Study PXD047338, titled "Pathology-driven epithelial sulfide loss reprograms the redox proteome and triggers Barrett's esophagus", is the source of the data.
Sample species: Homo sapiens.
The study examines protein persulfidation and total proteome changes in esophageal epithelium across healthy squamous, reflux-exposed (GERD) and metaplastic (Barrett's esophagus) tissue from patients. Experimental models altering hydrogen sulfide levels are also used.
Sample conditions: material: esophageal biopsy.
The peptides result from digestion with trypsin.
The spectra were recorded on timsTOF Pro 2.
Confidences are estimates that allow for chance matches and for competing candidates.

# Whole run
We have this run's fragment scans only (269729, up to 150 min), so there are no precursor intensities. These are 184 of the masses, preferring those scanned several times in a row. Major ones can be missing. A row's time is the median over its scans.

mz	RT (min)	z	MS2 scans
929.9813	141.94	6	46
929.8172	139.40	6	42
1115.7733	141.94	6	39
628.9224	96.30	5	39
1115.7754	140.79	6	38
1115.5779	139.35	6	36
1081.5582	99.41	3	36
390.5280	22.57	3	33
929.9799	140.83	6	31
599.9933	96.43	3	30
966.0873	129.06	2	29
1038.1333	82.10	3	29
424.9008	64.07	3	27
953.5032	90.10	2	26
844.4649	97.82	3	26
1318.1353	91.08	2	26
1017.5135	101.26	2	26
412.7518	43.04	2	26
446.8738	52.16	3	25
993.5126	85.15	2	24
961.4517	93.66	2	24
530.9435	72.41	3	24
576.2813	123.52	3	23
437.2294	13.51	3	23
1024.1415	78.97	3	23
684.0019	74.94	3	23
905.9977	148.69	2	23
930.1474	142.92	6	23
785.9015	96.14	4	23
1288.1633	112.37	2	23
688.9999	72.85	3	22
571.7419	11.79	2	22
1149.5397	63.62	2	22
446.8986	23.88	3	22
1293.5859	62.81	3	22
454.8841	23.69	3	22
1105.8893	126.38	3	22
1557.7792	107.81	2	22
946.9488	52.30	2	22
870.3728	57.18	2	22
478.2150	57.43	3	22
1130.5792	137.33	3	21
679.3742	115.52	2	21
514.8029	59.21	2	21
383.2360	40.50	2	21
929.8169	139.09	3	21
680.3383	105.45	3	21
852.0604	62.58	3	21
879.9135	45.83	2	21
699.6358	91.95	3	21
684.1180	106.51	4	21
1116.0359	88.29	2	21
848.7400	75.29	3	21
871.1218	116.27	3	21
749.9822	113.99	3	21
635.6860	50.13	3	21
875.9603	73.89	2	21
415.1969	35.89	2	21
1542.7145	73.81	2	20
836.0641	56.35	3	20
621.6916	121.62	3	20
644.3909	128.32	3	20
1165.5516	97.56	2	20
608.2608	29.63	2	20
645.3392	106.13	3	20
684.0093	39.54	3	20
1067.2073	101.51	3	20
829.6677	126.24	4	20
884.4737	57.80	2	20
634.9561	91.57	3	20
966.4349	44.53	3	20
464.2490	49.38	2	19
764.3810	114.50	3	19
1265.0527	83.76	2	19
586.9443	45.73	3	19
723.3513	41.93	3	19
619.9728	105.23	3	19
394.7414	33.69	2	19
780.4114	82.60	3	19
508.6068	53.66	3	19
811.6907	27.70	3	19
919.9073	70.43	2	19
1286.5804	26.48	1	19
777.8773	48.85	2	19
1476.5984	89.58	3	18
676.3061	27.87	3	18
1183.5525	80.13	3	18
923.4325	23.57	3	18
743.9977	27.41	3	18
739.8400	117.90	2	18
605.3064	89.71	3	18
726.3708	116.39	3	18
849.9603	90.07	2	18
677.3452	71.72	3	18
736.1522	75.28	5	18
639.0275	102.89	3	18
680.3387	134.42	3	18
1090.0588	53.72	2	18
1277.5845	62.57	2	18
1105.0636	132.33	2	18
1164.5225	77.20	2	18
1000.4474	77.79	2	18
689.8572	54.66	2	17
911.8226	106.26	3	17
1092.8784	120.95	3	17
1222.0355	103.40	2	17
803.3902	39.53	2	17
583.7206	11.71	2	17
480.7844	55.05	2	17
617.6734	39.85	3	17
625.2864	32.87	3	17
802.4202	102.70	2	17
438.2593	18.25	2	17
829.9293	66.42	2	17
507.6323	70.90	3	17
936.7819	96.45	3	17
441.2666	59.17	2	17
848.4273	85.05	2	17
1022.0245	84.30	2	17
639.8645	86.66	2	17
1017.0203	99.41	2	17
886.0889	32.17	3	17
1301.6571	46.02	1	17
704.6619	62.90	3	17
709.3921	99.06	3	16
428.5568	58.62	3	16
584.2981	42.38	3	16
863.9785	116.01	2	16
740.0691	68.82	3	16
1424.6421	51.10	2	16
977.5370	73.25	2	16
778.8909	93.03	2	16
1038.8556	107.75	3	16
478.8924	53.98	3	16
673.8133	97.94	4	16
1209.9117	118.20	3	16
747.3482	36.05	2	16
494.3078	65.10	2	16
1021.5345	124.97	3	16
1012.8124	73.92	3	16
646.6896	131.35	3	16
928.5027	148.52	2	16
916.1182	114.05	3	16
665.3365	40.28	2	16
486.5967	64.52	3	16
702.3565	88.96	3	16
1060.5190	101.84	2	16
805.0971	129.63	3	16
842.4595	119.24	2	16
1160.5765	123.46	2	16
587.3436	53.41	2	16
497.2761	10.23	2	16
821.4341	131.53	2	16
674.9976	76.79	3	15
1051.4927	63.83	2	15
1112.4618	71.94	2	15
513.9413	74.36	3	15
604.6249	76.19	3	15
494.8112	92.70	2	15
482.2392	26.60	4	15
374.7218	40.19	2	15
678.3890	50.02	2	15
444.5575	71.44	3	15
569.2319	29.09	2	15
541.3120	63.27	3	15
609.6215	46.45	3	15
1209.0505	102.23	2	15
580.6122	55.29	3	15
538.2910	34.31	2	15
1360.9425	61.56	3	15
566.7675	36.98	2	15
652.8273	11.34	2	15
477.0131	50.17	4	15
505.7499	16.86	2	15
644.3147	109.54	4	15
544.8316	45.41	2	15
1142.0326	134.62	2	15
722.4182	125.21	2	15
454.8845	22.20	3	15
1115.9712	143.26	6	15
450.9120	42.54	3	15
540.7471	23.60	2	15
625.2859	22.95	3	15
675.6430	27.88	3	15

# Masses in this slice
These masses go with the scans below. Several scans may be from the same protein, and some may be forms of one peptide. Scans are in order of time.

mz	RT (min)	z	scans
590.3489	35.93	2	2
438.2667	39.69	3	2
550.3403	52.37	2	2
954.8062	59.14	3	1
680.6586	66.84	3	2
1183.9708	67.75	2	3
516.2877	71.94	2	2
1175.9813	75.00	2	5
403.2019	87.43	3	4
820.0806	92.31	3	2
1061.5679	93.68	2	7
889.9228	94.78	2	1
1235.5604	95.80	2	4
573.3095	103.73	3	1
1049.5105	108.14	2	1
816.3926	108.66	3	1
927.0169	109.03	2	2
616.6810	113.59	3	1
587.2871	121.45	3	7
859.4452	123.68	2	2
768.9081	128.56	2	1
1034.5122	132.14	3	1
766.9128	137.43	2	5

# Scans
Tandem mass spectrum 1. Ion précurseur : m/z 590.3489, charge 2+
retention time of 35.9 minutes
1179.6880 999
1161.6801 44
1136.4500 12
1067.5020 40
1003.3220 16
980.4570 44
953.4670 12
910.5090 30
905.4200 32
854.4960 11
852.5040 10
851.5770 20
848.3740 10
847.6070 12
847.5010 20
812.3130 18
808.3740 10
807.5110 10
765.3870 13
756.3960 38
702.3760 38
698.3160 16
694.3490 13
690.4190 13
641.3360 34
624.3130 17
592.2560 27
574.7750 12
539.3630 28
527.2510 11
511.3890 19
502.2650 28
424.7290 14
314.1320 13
Peaks accounted for: 1179.6880 is p+, 641.3360 is y6+, 910.5090 is y9+, 539.3630 is b5+, 847.5010 is b8+, 624.3130 is y6-NH3+, 527.2510 is y5-NH3+
Top candidate: IRGLVPPNASR
Probability correct: 0.90
Source protein: Galectin-7 (LGALS7, P47929)

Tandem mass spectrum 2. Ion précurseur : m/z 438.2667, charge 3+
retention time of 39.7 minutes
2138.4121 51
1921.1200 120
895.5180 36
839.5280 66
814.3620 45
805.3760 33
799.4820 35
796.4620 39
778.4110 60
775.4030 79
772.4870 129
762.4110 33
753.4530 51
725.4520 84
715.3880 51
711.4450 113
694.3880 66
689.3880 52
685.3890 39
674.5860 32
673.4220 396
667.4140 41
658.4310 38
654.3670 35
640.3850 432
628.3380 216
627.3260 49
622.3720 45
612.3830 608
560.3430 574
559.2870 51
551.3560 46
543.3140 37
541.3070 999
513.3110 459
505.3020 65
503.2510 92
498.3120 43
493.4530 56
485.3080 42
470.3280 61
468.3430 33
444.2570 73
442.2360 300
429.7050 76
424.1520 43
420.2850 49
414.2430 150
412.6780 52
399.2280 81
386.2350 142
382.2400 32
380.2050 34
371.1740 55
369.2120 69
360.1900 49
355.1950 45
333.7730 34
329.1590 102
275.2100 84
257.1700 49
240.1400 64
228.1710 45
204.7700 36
Peaks accounted for: 541.3070 is b5+, 612.3830 is a6+, 560.3430 is y5+, 513.3110 is a5+, 640.3850 is b6+, 673.4220 is y6+, 442.2360 is b4+, 414.2430 is a4+, 386.2350 is y3-H2O+, 772.4870 is y7+, 329.1590 is b3+, 275.2100 is y2+, 753.4530 is b7+, 622.3720 is b6-H2O+, 485.3080 is y4-H2O+, 543.3140 is y5-NH3+
Top candidate: GRDIVVLGVEKK
Probability correct: 0.99
Source protein: Proteasome subunit alpha type-7 (PSMA7, O14818)

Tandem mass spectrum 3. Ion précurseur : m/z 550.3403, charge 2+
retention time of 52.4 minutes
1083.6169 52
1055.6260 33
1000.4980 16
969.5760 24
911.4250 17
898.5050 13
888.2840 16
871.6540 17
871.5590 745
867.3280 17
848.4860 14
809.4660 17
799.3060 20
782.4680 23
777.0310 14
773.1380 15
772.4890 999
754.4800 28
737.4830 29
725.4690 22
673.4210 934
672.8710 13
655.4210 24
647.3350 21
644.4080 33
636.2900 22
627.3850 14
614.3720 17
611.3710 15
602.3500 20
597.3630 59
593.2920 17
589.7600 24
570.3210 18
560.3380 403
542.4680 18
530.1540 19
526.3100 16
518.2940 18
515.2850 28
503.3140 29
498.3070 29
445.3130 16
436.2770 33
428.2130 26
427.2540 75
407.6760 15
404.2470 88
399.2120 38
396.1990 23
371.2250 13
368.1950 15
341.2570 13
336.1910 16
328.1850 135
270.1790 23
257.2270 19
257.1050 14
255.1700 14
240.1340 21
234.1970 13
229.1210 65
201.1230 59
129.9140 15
Compared with scan 2, the neutral mass is about 213.11 Da lighter. Recurring here: scan 2's y5+, y6+ and y7+. Shifted by that mass: scan 2's b4+ to 229.1210 (b2+ here).
Peaks accounted for: 772.4890 is y7+, 673.4210 is y6+, 871.5590 is y8+, 560.3380 is y5+, 328.1850 is b3+, 404.2470 is y3+, 427.2540 is b4+, 229.1210 is b2+, 597.3630 is b6+, 201.1230 is a2+, 436.2770 is y8++, 503.3140 is y4+, 754.4800 is y7-H2O+, 655.4210 is y6-H2O+, 270.1790 is internal VLG
Top candidate: DIVVLGVEKK
Probability correct: 0.99
Source protein: Proteasome subunit alpha type-7 (PSMA7, O14818)

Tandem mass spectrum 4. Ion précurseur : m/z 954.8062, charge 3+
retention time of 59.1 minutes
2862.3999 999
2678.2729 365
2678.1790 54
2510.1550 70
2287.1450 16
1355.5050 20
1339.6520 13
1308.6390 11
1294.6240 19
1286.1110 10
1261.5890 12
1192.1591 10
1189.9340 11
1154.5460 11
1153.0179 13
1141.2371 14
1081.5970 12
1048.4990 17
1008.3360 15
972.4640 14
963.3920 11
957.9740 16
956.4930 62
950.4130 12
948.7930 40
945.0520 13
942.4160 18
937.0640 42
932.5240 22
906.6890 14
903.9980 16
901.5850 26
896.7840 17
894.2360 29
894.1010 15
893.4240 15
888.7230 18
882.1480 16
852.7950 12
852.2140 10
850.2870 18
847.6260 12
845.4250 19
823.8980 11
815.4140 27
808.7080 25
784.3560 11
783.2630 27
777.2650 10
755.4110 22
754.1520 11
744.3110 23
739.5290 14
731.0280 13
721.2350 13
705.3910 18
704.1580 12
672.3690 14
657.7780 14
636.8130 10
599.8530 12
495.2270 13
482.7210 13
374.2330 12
Peaks accounted for: 2862.3999 is p+, 2678.2729 is y25+, 2510.1550 is y23+, 948.7930 is p-H2O+++, 845.4250 is y16++, 1294.6240 is b25++, 1048.4990 is y9+, 672.3690 is y6+, 1339.6520 is y25++, 374.2330 is y3+, 784.3560 is b8-H2O+, 1286.1110 is b25-NH3++
Top candidate: LAPASNM(+15.99)TSQRPVSSTGINFDNPSVQK
Probability correct: 0.90
Source protein: Nuclear receptor coactivator 5 (NCOA5, Q9HCD5)

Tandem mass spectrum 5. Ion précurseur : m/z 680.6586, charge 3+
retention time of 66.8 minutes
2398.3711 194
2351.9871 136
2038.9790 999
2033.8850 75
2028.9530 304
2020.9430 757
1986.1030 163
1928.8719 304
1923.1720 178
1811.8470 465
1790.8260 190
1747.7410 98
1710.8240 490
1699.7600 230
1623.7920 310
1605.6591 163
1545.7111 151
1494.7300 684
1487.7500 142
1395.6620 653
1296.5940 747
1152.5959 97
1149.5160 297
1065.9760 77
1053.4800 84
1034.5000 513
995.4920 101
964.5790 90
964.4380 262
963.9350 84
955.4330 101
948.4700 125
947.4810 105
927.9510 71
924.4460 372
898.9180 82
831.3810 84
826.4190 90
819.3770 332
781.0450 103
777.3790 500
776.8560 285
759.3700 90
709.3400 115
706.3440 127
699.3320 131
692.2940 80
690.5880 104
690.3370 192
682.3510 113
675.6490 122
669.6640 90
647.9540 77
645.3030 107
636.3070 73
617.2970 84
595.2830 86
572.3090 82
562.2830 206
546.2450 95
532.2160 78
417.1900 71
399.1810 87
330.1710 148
Peaks accounted for: 1296.5940 is y11+, 1494.7300 is y13+, 1395.6620 is y12+, 1034.5000 is y9+, 1710.8240 is y15+, 1811.8470 is y16+, 819.3770 is y7+, 1623.7920 is y14+, 1149.5160 is y10+, 562.2830 is y5+, 690.3370 is y6+, 1790.8260 is b16-H2O+, 330.1710 is b3+, 645.3030 is b6+, 947.4810 is y8+, 955.4330 is y17-NH3++, 546.2450 is b5+, 759.3700 is b14-H2O++, 399.1810 is b4-H2O+, 963.9350 is y17++, 417.1900 is b4+
Top candidate: LDTSEVVFN(+0.98)SKEQGSWGR
Probability correct: 0.99
Source protein: Galectin-7 (LGALS7, P47929)

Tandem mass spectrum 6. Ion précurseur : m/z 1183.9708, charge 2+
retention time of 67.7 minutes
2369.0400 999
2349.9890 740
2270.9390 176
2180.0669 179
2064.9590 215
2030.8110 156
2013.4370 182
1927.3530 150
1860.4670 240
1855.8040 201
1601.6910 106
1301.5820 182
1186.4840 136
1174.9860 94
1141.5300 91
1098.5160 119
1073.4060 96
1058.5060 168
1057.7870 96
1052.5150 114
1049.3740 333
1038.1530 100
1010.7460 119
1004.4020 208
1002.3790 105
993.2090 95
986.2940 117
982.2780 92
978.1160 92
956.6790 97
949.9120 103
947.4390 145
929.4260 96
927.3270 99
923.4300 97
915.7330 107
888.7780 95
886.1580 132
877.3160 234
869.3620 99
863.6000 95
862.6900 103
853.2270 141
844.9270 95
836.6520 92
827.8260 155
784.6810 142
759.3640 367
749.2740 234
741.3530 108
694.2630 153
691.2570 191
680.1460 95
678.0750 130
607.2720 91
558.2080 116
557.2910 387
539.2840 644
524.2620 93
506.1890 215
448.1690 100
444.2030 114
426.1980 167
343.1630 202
Peaks accounted for: 539.2840 is b5-H2O+, 557.2910 is b5+, 759.3640 is b6+, 1049.3740 is y11+, 877.3160 is y9+, 343.1630 is b3+, 691.2570 is y7+, 1301.5820 is b11-NH3+, 426.1980 is b4-H2O+, 2030.8110 is b19-H2O+, 947.4390 is b8+, 558.2080 is y6-H2O+, 444.2030 is b4+, 741.3530 is b6-H2O+, 1601.6910 is b14-H2O+, 448.1690 is y4+, 929.4260 is b8-H2O+, 1174.9860 is p-H2O++
Top candidate: DNLTLW(+15.99)TSENQGDEGDAGEGEN
Probability correct: 0.40
Source protein: 14-3-3 protein beta/alpha (YWHAB, P31946), if the peptide is right

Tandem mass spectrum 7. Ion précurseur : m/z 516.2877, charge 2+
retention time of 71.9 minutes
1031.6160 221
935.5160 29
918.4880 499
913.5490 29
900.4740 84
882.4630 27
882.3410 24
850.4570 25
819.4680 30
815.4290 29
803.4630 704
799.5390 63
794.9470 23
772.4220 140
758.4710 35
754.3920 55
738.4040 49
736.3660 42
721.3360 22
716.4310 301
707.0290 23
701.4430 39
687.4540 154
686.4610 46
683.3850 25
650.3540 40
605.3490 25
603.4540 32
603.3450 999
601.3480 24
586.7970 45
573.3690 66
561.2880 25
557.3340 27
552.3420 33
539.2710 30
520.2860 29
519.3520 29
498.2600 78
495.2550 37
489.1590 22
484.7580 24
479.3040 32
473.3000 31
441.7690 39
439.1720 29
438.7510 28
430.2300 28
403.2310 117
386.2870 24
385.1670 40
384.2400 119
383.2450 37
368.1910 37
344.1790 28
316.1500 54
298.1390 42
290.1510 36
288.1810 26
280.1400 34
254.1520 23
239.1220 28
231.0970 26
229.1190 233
Peaks accounted for: 603.3450 is y5+, 803.4630 is y7+, 918.4880 is y8+, 716.4310 is y6+, 229.1190 is b2+, 403.2310 is y3+, 900.4740 is y8-H2O+, 498.2600 is b5-H2O+, 316.1500 is b3+, 298.1390 is b3-H2O+, 290.1510 is y2+
Top candidate: LDSLSILDR
Probability correct: 0.99
Source protein: Protein mab-21-like 4 (MAB21L4, Q08AI8)
Apparently also in the isolation window: TEIIILATR, charge 2, m/z 515.32; its peaks: 231.0970 is b2+, 344.1790 is b3+, 573.3690 is y5+, 686.4610 is y6+, 799.5390 is y7+

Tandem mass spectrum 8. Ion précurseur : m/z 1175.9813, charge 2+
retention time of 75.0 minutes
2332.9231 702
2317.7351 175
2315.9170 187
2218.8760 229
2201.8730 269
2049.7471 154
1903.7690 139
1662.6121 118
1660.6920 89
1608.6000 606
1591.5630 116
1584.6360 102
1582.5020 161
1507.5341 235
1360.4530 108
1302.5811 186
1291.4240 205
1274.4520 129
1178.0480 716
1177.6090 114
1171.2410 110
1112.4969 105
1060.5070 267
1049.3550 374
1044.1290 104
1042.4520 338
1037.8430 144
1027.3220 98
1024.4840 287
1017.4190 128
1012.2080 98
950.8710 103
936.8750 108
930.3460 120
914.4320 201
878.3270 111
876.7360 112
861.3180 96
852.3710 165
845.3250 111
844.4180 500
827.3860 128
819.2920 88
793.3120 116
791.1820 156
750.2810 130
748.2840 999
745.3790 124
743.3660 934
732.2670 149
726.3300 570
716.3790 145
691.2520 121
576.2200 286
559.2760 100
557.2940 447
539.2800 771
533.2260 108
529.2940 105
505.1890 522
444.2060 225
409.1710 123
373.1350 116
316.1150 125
Peaks accounted for: 748.2840 is y8+, 743.3660 is b6+, 539.2800 is b5-H2O+, 1608.6000 is y16+, 726.3300 is b6-NH3+, 505.1890 is y5+, 844.4180 is b7+, 557.2940 is b5+, 1049.3550 is y11+, 576.2200 is y6+, 2201.8730 is b21-NH3+, 1060.5070 is b9+, 1507.5341 is y15+, 2218.8760 is b21+, 444.2060 is b4+, 914.4320 is b8-NH3+, 1302.5811 is b11+, 1903.7690 is b18+, 1274.4520 is y13-NH3+, 827.3860 is b7-NH3+, 316.1150 is internal EGE, 691.2520 is y7+, 373.1350 is internal EGDA, 1591.5630 is y16-NH3+, 529.2940 is a5+, 1660.6920 is b15+
Top candidate: DNLTLWTSENQGDEGDAGEGEN
Probability correct: 0.98
Source protein: 14-3-3 protein beta/alpha (YWHAB, P31946)

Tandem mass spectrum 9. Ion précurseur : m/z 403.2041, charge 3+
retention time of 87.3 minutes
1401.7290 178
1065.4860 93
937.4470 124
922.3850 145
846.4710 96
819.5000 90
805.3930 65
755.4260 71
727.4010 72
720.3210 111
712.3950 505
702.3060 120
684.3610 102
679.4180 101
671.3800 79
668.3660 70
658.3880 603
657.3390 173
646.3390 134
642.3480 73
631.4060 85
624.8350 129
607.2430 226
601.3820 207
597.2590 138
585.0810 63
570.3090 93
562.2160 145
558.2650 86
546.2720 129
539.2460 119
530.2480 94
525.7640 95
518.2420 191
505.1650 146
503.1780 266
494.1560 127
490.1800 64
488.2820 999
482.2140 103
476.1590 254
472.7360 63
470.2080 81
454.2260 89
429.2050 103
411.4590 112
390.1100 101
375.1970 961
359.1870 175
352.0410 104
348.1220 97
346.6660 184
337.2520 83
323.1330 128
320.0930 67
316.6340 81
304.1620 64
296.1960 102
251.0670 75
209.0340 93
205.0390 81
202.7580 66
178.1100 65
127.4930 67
Peaks accounted for: 488.2820 is y4+, 375.1970 is y3+, 607.2430 is b5+, 702.3060 is b6-H2O+, 720.3210 is b6+
Top candidate: TFEDNLIEAR
Probability correct: 0.90
Source protein: Centlein (CNTLN, Q9NXG0)

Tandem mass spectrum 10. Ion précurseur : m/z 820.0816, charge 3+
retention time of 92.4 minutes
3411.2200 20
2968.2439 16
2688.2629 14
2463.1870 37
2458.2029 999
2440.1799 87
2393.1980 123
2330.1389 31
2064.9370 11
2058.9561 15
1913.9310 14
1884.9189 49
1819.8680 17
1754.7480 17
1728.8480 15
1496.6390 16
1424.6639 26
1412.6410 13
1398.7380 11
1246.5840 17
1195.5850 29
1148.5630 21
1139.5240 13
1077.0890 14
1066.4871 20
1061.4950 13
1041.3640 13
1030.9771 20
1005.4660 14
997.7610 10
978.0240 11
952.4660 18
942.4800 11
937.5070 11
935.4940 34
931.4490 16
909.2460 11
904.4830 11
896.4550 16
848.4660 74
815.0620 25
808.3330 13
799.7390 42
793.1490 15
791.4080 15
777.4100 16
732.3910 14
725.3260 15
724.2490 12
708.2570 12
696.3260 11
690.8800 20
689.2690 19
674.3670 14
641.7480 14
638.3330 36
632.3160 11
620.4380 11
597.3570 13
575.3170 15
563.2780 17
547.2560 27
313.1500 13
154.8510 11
Peaks accounted for: 2458.2029 is p+, 848.4660 is y7+, 638.3330 is y5+, 935.4940 is y8+, 2330.1389 is y20+, 1148.5630 is b10+, 1246.5840 is b11-NH3+, 575.3170 is b5+, 2058.9561 is b18+
Top candidate: KGLEFPM(+15.99)TDLDM(+15.99)LSPIHTPQR
Probability correct: 0.90
Source protein: Target of Myb1 membrane trafficking protein (TOM1, O60784)

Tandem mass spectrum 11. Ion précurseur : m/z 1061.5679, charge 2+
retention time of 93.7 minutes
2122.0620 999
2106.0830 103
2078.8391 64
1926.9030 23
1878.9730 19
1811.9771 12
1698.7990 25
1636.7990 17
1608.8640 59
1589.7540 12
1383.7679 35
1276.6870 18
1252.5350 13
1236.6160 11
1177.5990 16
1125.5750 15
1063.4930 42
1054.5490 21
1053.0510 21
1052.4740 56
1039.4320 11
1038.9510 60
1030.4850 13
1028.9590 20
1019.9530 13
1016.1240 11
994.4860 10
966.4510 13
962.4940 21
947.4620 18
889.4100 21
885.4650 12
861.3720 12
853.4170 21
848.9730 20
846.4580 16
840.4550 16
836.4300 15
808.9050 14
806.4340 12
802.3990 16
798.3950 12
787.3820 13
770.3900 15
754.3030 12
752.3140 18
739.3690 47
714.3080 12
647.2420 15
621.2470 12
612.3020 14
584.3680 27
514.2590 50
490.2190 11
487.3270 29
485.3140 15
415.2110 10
Peaks accounted for: 1608.8640 is y14+, 514.2590 is b5+, 739.3690 is b7+, 1383.7679 is y12+, 584.3680 is y5+, 1053.0510 is p-NH3++, 962.4940 is y17++, 1878.9730 is b17+, 947.4620 is b9-NH3+, 1276.6870 is b12+, 846.4580 is y7+, 1177.5990 is b11+, 836.4300 is b8+, 485.3140 is y4+
Top candidate: VVNNSPQPQNVVFDVQIPK
Probability correct: 0.99
Source protein: Inter-alpha-trypsin inhibitor heavy chain H2 (ITIH2, P19823)

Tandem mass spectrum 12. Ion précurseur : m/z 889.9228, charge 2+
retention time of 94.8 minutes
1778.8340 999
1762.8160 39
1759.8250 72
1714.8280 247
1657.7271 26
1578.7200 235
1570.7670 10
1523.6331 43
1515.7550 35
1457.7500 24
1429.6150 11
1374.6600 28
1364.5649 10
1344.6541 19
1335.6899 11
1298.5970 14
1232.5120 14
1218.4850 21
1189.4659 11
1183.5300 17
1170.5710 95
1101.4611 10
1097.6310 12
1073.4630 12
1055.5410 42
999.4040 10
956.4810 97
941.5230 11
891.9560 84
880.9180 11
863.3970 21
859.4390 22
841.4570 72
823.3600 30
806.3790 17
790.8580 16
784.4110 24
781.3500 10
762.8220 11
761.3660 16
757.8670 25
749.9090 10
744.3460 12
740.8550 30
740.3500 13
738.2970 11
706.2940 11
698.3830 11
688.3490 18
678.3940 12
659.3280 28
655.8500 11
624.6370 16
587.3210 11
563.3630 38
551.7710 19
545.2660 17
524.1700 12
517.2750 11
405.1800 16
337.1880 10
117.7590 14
Peaks accounted for: 1778.8340 is p+, 1578.7200 is y13+, 956.4810 is y7+, 1170.5710 is y9+, 841.4570 is y6+, 1055.5410 is y8+, 563.3630 is y4+, 823.3600 is b8+, 659.3280 is y10++, 1374.6600 is y11+, 761.3660 is y12++, 405.1800 is b4+, 1073.4630 is a10+, 678.3940 is y5+, 880.9180 is p-H2O++, 706.2940 is b7-H2O+, 1101.4611 is b10+, 781.3500 is y13-NH3++
Top candidate: SLGM(+15.99)GFDVDYDFLKR
Probability correct: 0.99
Source protein: Inter-alpha-trypsin inhibitor heavy chain H2 (ITIH2, P19823)

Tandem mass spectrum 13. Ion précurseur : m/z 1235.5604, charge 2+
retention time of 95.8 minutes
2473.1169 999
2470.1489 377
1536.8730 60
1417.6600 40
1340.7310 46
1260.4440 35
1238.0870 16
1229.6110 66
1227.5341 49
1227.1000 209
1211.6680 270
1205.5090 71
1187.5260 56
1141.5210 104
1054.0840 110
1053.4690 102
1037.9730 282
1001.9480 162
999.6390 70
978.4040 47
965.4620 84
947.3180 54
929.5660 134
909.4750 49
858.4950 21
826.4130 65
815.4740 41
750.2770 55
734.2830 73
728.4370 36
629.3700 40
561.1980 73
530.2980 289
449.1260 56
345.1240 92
Peaks accounted for: 530.2980 is y4+, 1211.6680 is y11+, 561.1980 is b5-H2O+, 1340.7310 is y12+, 815.4740 is y7+, 629.3700 is y5+, 728.4370 is y6+
Top candidate: (+42.01)-M(+15.99)NSSTSTM(+15.99)SEEPDALSVVNQLR
Probability correct: 0.90
Source protein: Armadillo repeat-containing protein 1 (ARMC1, Q9NVT9)

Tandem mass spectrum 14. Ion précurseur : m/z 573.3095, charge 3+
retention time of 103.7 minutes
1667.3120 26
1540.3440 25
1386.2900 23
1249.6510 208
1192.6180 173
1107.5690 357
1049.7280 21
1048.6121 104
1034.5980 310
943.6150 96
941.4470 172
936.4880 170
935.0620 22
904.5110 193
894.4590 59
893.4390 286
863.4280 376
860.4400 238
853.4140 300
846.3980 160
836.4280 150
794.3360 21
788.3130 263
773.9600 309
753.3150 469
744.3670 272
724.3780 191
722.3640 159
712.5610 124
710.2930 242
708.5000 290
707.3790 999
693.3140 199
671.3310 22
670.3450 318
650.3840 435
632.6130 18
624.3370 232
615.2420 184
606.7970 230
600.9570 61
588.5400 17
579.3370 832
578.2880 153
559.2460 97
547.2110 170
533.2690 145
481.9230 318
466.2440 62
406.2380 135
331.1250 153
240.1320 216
Peaks accounted for: 707.3790 is y6+, 670.3450 is b7+, 1249.6510 is y12+, 1192.6180 is y11+, 466.2440 is y3+
Top candidate: NLLQGSGLDLGAIYQR
Probability correct: 0.90
Source protein: Protein mab-21-like 4 (MAB21L4, Q08AI8)

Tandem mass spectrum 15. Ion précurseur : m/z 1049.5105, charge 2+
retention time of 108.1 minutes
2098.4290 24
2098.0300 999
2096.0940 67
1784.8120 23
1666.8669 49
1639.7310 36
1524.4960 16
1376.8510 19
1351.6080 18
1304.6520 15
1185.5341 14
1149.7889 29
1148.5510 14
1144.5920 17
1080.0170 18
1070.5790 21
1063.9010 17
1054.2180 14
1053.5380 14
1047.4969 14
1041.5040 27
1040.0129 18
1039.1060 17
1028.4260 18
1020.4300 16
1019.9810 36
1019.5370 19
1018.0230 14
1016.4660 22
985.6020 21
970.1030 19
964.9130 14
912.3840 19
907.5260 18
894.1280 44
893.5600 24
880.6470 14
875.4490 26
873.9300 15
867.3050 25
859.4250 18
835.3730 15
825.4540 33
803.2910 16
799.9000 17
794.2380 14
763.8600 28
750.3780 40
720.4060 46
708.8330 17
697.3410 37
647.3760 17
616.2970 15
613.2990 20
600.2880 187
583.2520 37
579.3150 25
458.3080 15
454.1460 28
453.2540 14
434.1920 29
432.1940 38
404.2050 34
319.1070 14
Peaks accounted for: 2098.0300 is p+, 600.2880 is b6+, 1666.8669 is y16+, 720.4060 is y6+, 432.1940 is b4+, 697.3410 is b7+, 583.2520 is b6-NH3+, 1304.6520 is y12+, 1148.5510 is y10+, 1047.4969 is y9+, 319.1070 is b3+
Top candidate: GM(+15.99)NLPAPPGVTPDDLDAFVR
Probability correct: 0.90
Source protein: Coiled-coil and C2 domain-containing protein 1B (CC2D1B, Q5T0F9)

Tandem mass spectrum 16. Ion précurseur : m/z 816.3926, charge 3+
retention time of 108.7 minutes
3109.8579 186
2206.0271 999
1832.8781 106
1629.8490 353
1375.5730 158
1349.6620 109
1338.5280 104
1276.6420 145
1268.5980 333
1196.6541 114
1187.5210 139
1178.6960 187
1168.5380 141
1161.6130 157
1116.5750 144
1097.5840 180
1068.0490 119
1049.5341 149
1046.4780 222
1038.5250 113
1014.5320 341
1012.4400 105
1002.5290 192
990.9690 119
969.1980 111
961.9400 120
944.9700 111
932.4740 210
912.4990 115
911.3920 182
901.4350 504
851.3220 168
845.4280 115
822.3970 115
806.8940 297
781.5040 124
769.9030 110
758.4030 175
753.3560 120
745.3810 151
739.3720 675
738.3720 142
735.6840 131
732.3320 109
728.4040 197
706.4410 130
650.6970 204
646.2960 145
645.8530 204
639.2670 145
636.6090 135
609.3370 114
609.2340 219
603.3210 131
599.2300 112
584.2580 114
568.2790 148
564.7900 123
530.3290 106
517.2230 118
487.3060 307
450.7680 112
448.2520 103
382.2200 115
Peaks accounted for: 901.4350 is y7+, 1014.5320 is y8+, 1046.4780 is y18++, 1161.6130 is y9+, 1276.6420 is y10+, 738.3720 is y6+, 735.6840 is y19+++, 609.3370 is y5+
Top candidate: IEIDNGDELTADFLYEEVHPK
Probability correct: 0.90
Source protein: Twinfilin-1 (TWF1, Q12792)

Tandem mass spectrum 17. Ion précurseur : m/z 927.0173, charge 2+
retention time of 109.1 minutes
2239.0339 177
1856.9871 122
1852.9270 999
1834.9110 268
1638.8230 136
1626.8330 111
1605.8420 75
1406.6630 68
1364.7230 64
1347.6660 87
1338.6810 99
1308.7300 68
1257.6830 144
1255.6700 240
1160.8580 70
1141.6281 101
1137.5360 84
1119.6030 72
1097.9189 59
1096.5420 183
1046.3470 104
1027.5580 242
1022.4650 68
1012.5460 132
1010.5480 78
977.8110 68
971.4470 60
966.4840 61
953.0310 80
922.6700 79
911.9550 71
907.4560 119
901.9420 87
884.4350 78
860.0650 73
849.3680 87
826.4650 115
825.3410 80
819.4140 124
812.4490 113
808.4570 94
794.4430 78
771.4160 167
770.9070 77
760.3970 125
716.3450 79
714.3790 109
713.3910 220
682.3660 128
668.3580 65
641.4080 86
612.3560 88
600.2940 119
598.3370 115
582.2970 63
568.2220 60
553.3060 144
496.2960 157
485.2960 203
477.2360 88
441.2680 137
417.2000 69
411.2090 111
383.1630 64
Peaks accounted for: 1027.5580 is y9+, 1255.6700 is y11+, 713.3910 is b7+, 760.3970 is y6+, 826.4650 is b8+, 1626.8330 is y15+, 808.4570 is b8-H2O+, 1010.5480 is y9-NH3+
Top candidate: ILSQGVDLVPASAQLWR
Probability correct: 0.90
Source protein: Protein mab-21-like 4 (MAB21L4, Q08AI8)

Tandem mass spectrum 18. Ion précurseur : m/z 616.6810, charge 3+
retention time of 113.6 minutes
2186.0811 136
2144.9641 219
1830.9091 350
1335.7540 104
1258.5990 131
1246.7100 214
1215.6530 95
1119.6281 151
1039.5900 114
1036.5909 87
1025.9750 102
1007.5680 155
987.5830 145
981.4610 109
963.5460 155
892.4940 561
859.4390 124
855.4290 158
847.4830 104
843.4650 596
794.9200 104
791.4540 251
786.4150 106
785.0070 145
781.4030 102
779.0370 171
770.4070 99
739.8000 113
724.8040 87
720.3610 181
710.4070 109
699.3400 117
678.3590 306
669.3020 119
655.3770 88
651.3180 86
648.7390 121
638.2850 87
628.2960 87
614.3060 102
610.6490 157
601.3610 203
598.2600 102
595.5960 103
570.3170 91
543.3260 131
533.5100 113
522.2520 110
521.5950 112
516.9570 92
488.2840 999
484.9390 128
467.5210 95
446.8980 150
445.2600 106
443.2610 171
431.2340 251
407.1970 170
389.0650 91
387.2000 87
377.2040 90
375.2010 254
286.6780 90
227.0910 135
Peaks accounted for: 488.2840 is y4+, 843.4650 is y7+, 892.4940 is b7+, 678.3590 is b5+, 375.2010 is y3+, 791.4540 is b6+, 601.3610 is y5+, 1119.6281 is b9+, 987.5830 is b8-H2O+, 1039.5900 is y9-H2O+, 794.9200 is y13-H2O++
Top candidate: KLW(+15.99)AYLTINQLLAER
Probability correct: 0.70
Source protein: Inter-alpha-trypsin inhibitor heavy chain H2 (ITIH2, P19823), if the peptide is right

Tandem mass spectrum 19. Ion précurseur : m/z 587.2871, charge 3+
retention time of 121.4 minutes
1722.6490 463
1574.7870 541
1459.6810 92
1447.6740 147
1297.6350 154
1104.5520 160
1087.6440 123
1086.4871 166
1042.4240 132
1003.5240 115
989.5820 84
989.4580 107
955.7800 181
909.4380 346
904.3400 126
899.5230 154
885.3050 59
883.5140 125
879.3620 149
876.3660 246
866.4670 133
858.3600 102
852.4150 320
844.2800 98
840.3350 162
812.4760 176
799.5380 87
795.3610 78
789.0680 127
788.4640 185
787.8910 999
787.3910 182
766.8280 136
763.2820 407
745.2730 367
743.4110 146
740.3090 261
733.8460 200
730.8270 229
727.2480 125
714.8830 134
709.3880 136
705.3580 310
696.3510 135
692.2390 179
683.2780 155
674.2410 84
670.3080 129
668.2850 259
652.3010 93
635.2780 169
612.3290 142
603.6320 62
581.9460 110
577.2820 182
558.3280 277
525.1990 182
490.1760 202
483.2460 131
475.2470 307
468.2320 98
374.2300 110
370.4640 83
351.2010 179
Peaks accounted for: 787.8910 is y14++, 1574.7870 is y14+, 763.2820 is y7+, 745.2730 is y7-H2O+, 876.3660 is y8+, 351.2010 is y3+, 692.2390 is y6+, 866.4670 is b8-H2O+, 989.4580 is y9+, 858.3600 is y8-H2O+, 1459.6810 is y13-H2O+, 674.2410 is y6-H2O+
Top candidate: GQPFEVLIIASDDGFK with an aluminium ion in place of three protons (+23.958 Da) (unlocalised)
Probability correct: 0.40
Source protein: Galectin-7 (LGALS7, P47929), if the peptide is right

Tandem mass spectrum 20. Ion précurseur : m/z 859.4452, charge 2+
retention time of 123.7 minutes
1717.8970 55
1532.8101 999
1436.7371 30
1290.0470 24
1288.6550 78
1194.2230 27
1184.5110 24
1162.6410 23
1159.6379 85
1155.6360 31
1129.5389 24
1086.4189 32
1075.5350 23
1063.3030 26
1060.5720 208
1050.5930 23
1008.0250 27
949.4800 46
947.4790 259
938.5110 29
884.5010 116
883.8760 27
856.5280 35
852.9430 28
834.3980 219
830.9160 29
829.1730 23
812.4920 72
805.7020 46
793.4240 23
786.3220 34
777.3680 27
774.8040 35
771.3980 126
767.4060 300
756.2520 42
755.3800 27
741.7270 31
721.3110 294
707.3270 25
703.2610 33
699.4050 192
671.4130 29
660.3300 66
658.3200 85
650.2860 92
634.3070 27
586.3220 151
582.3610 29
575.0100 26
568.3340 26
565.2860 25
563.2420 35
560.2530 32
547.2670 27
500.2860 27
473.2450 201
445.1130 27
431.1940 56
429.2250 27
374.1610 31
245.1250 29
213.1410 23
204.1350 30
Peaks accounted for: 1532.8101 is y14+, 721.3110 is y7+, 947.4790 is y9+, 834.3980 is y8+, 1060.5720 is y10+, 699.4050 is internal PFEVLI, 586.3220 is internal PFEVL, 771.3980 is b7+, 884.5010 is b8+, 650.2860 is y6+, 658.3200 is b6+, 1159.6379 is y11+, 1288.6550 is y12+, 431.1940 is y4-NH3+, 563.2420 is y5+, 1155.6360 is b11+, 1050.5930 is b10-H2O+
Top candidate: GQPFEVLIIASDD(-18.01)GFK
Probability correct: 0.55
Runners-up: GQPFEVLIIASD(-18.01)DGFK (0.30)
Source protein: Galectin-7 (LGALS7, P47929)

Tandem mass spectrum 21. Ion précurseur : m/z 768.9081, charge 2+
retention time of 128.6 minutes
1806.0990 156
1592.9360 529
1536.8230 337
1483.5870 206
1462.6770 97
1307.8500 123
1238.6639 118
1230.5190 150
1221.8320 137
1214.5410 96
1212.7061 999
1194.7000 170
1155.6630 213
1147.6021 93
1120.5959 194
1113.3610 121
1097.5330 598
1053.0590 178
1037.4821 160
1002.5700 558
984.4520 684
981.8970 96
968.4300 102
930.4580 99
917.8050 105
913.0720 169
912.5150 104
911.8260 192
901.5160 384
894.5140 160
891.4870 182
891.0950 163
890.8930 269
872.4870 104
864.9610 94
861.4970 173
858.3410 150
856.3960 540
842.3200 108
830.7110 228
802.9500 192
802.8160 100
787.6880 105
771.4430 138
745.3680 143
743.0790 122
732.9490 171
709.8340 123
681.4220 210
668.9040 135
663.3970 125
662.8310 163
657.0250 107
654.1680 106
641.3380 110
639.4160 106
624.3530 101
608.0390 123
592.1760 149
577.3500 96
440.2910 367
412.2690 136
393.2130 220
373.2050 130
Peaks accounted for: 984.4520 is y8+, 1097.5330 is y9+, 856.3960 is y7+, 440.2910 is b4+, 681.4220 is b6+, 662.8310 is y11++
Top candidate: VLNLIQSW(+3.99)ADAFR
Probability correct: 0.35
Source protein: Target of Myb1 membrane trafficking protein (TOM1, O60784), if the peptide is right

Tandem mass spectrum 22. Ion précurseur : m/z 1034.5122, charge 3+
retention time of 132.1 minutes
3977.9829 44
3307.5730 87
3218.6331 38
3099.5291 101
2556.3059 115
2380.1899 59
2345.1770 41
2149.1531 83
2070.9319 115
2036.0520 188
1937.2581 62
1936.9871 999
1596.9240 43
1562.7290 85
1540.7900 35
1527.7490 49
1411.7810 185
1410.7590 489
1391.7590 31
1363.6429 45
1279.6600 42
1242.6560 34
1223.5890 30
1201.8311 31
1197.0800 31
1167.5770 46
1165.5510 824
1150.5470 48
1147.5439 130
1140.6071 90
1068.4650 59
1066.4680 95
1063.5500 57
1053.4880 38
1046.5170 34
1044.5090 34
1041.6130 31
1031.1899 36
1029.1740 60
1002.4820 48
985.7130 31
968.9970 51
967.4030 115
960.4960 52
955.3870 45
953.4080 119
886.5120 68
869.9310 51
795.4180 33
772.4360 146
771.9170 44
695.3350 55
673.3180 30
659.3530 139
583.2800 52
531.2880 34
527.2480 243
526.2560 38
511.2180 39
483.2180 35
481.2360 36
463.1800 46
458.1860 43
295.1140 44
Peaks accounted for: 1936.9871 is y17+, 1165.5510 is b10+, 1410.7590 is y12+, 527.2480 is internal PTQAE, 2036.0520 is y18+, 772.4360 is y6+, 659.3530 is y5+, 1147.5439 is b10-H2O+, 953.4080 is b8+, 2070.9319 is b19-NH3+, 1066.4680 is b9+, 1562.7290 is b14+, 2149.1531 is y19+, 960.4960 is y17-NH3++, 968.9970 is y17++, 1002.4820 is b9-CH4SO+, 463.1800 is b4+, 1363.6429 is b12+, 531.2880 is y4+, 1242.6560 is y10+
Top candidate: VM(+15.99)SEM(+15.99)LTELVPTQAEPADLELLQELNR
Probability correct: 0.90
Source protein: Target of Myb1 membrane trafficking protein (TOM1, O60784)

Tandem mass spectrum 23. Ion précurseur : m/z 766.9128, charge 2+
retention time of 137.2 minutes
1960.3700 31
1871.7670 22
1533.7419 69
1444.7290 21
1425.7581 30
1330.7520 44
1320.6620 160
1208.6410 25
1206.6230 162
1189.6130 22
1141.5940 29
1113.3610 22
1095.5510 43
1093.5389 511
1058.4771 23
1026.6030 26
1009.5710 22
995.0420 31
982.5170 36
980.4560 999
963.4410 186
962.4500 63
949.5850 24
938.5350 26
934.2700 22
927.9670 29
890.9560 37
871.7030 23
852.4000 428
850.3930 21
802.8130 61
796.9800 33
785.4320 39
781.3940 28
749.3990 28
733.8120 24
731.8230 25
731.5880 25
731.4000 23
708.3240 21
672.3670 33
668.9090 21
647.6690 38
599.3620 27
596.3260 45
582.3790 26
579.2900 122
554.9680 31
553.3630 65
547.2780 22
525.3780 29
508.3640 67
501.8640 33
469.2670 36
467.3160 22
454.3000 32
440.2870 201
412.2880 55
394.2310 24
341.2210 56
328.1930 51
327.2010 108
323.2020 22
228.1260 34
Peaks accounted for: 980.4560 is y8+, 1093.5389 is y9+, 852.4000 is y7+, 440.2870 is b4+, 963.4410 is y8-NH3+, 1206.6230 is y10+, 1320.6620 is y11+, 579.2900 is y5+, 327.2010 is b3+, 553.3630 is b5+, 962.4500 is y8-H2O+, 412.2880 is a4+, 454.3000 is internal LNLI, 525.3780 is a5+, 1189.6130 is y10-NH3+, 547.2780 is y9++
Top candidate: VLNLIQSWADAFR
Probability correct: 0.99
Source protein: Target of Myb1 membrane trafficking protein (TOM1, O60784)

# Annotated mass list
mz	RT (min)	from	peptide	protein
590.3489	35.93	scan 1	IRGLVPPNASR	LGALS7
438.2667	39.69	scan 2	GRDIVVLGVEKK	PSMA7
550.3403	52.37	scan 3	DIVVLGVEKK	PSMA7
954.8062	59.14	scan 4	LAPASNM(+15.99)TSQRPVSSTGINFDNPSVQK	NCOA5
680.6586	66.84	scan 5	LDTSEVVFN(+0.98)SKEQGSWGR	LGALS7
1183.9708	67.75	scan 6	DNLTLW(+15.99)TSENQGDEGDAGEGEN (only a guess)	YWHAB, if the peptide is right
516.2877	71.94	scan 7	LDSLSILDR	MAB21L4
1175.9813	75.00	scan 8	DNLTLWTSENQGDEGDAGEGEN	YWHAB
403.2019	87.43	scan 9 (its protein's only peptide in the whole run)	TFEDNLIEAR	CNTLN (rests on one peptide)
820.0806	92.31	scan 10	KGLEFPM(+15.99)TDLDM(+15.99)LSPIHTPQR	TOM1
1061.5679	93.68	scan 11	VVNNSPQPQNVVFDVQIPK	ITIH2
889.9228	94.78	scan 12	SLGM(+15.99)GFDVDYDFLKR	ITIH2
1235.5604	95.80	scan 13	(+42.01)-M(+15.99)NSSTSTM(+15.99)SEEPDALSVVNQLR	ARMC1
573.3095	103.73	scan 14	NLLQGSGLDLGAIYQR	MAB21L4
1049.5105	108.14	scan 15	GM(+15.99)NLPAPPGVTPDDLDAFVR	CC2D1B
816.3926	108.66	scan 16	IEIDNGDELTADFLYEEVHPK	TWF1
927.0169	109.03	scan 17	ILSQGVDLVPASAQLWR	MAB21L4
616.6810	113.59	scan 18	KLW(+15.99)AYLTINQLLAER (uncertain)	ITIH2, if the peptide is right
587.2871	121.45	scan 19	GQPFEVLIIASDDGFK and an aluminium ion in place of three protons (+23.958 Da), position not fixed by the fragments (only a guess)	LGALS7, if the peptide is right
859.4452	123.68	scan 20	GQPFEVLIIASDD(-18.01)GFK (site uncertain)	LGALS7
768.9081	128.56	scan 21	VLNLIQSW(+3.99)ADAFR (only a guess)	TOM1, if the peptide is right
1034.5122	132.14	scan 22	VM(+15.99)SEM(+15.99)LTELVPTQAEPADLELLQELNR	TOM1
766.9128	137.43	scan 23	VLNLIQSWADAFR	TOM1

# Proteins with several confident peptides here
- Scans 1, 5 and 20: 3 peptides of Galectin-7 (LGALS7, P47929). These scans cover residues 22-32, 55-72 and 84-99 of its 136 residues. Scan 19 may belong here too.
- Scans 2 and 3: 2 peptides of Proteasome subunit alpha type-7 (PSMA7, O14818). These scans cover residues 37-48 of its 248 residues.
- Scans 7, 14 and 17: 3 peptides of Protein mab-21-like 4 (MAB21L4, Q08AI8). These scans cover residues 231-247, 269-277 and 346-361 of its 447 residues.
- Scans 10, 22 and 23: 3 peptides of Target of Myb1 membrane trafficking protein (TOM1, O60784). These scans cover residues 117-129, 147-167 and 233-259 of its 492 residues. Scan 21 may belong here too.
- Scans 11 and 12: 2 peptides of Inter-alpha-trypsin inhibitor heavy chain H2 (ITIH2, P19823). These scans cover residues 94-112 and 450-464 of its 946 residues. Scan 18 may belong here too.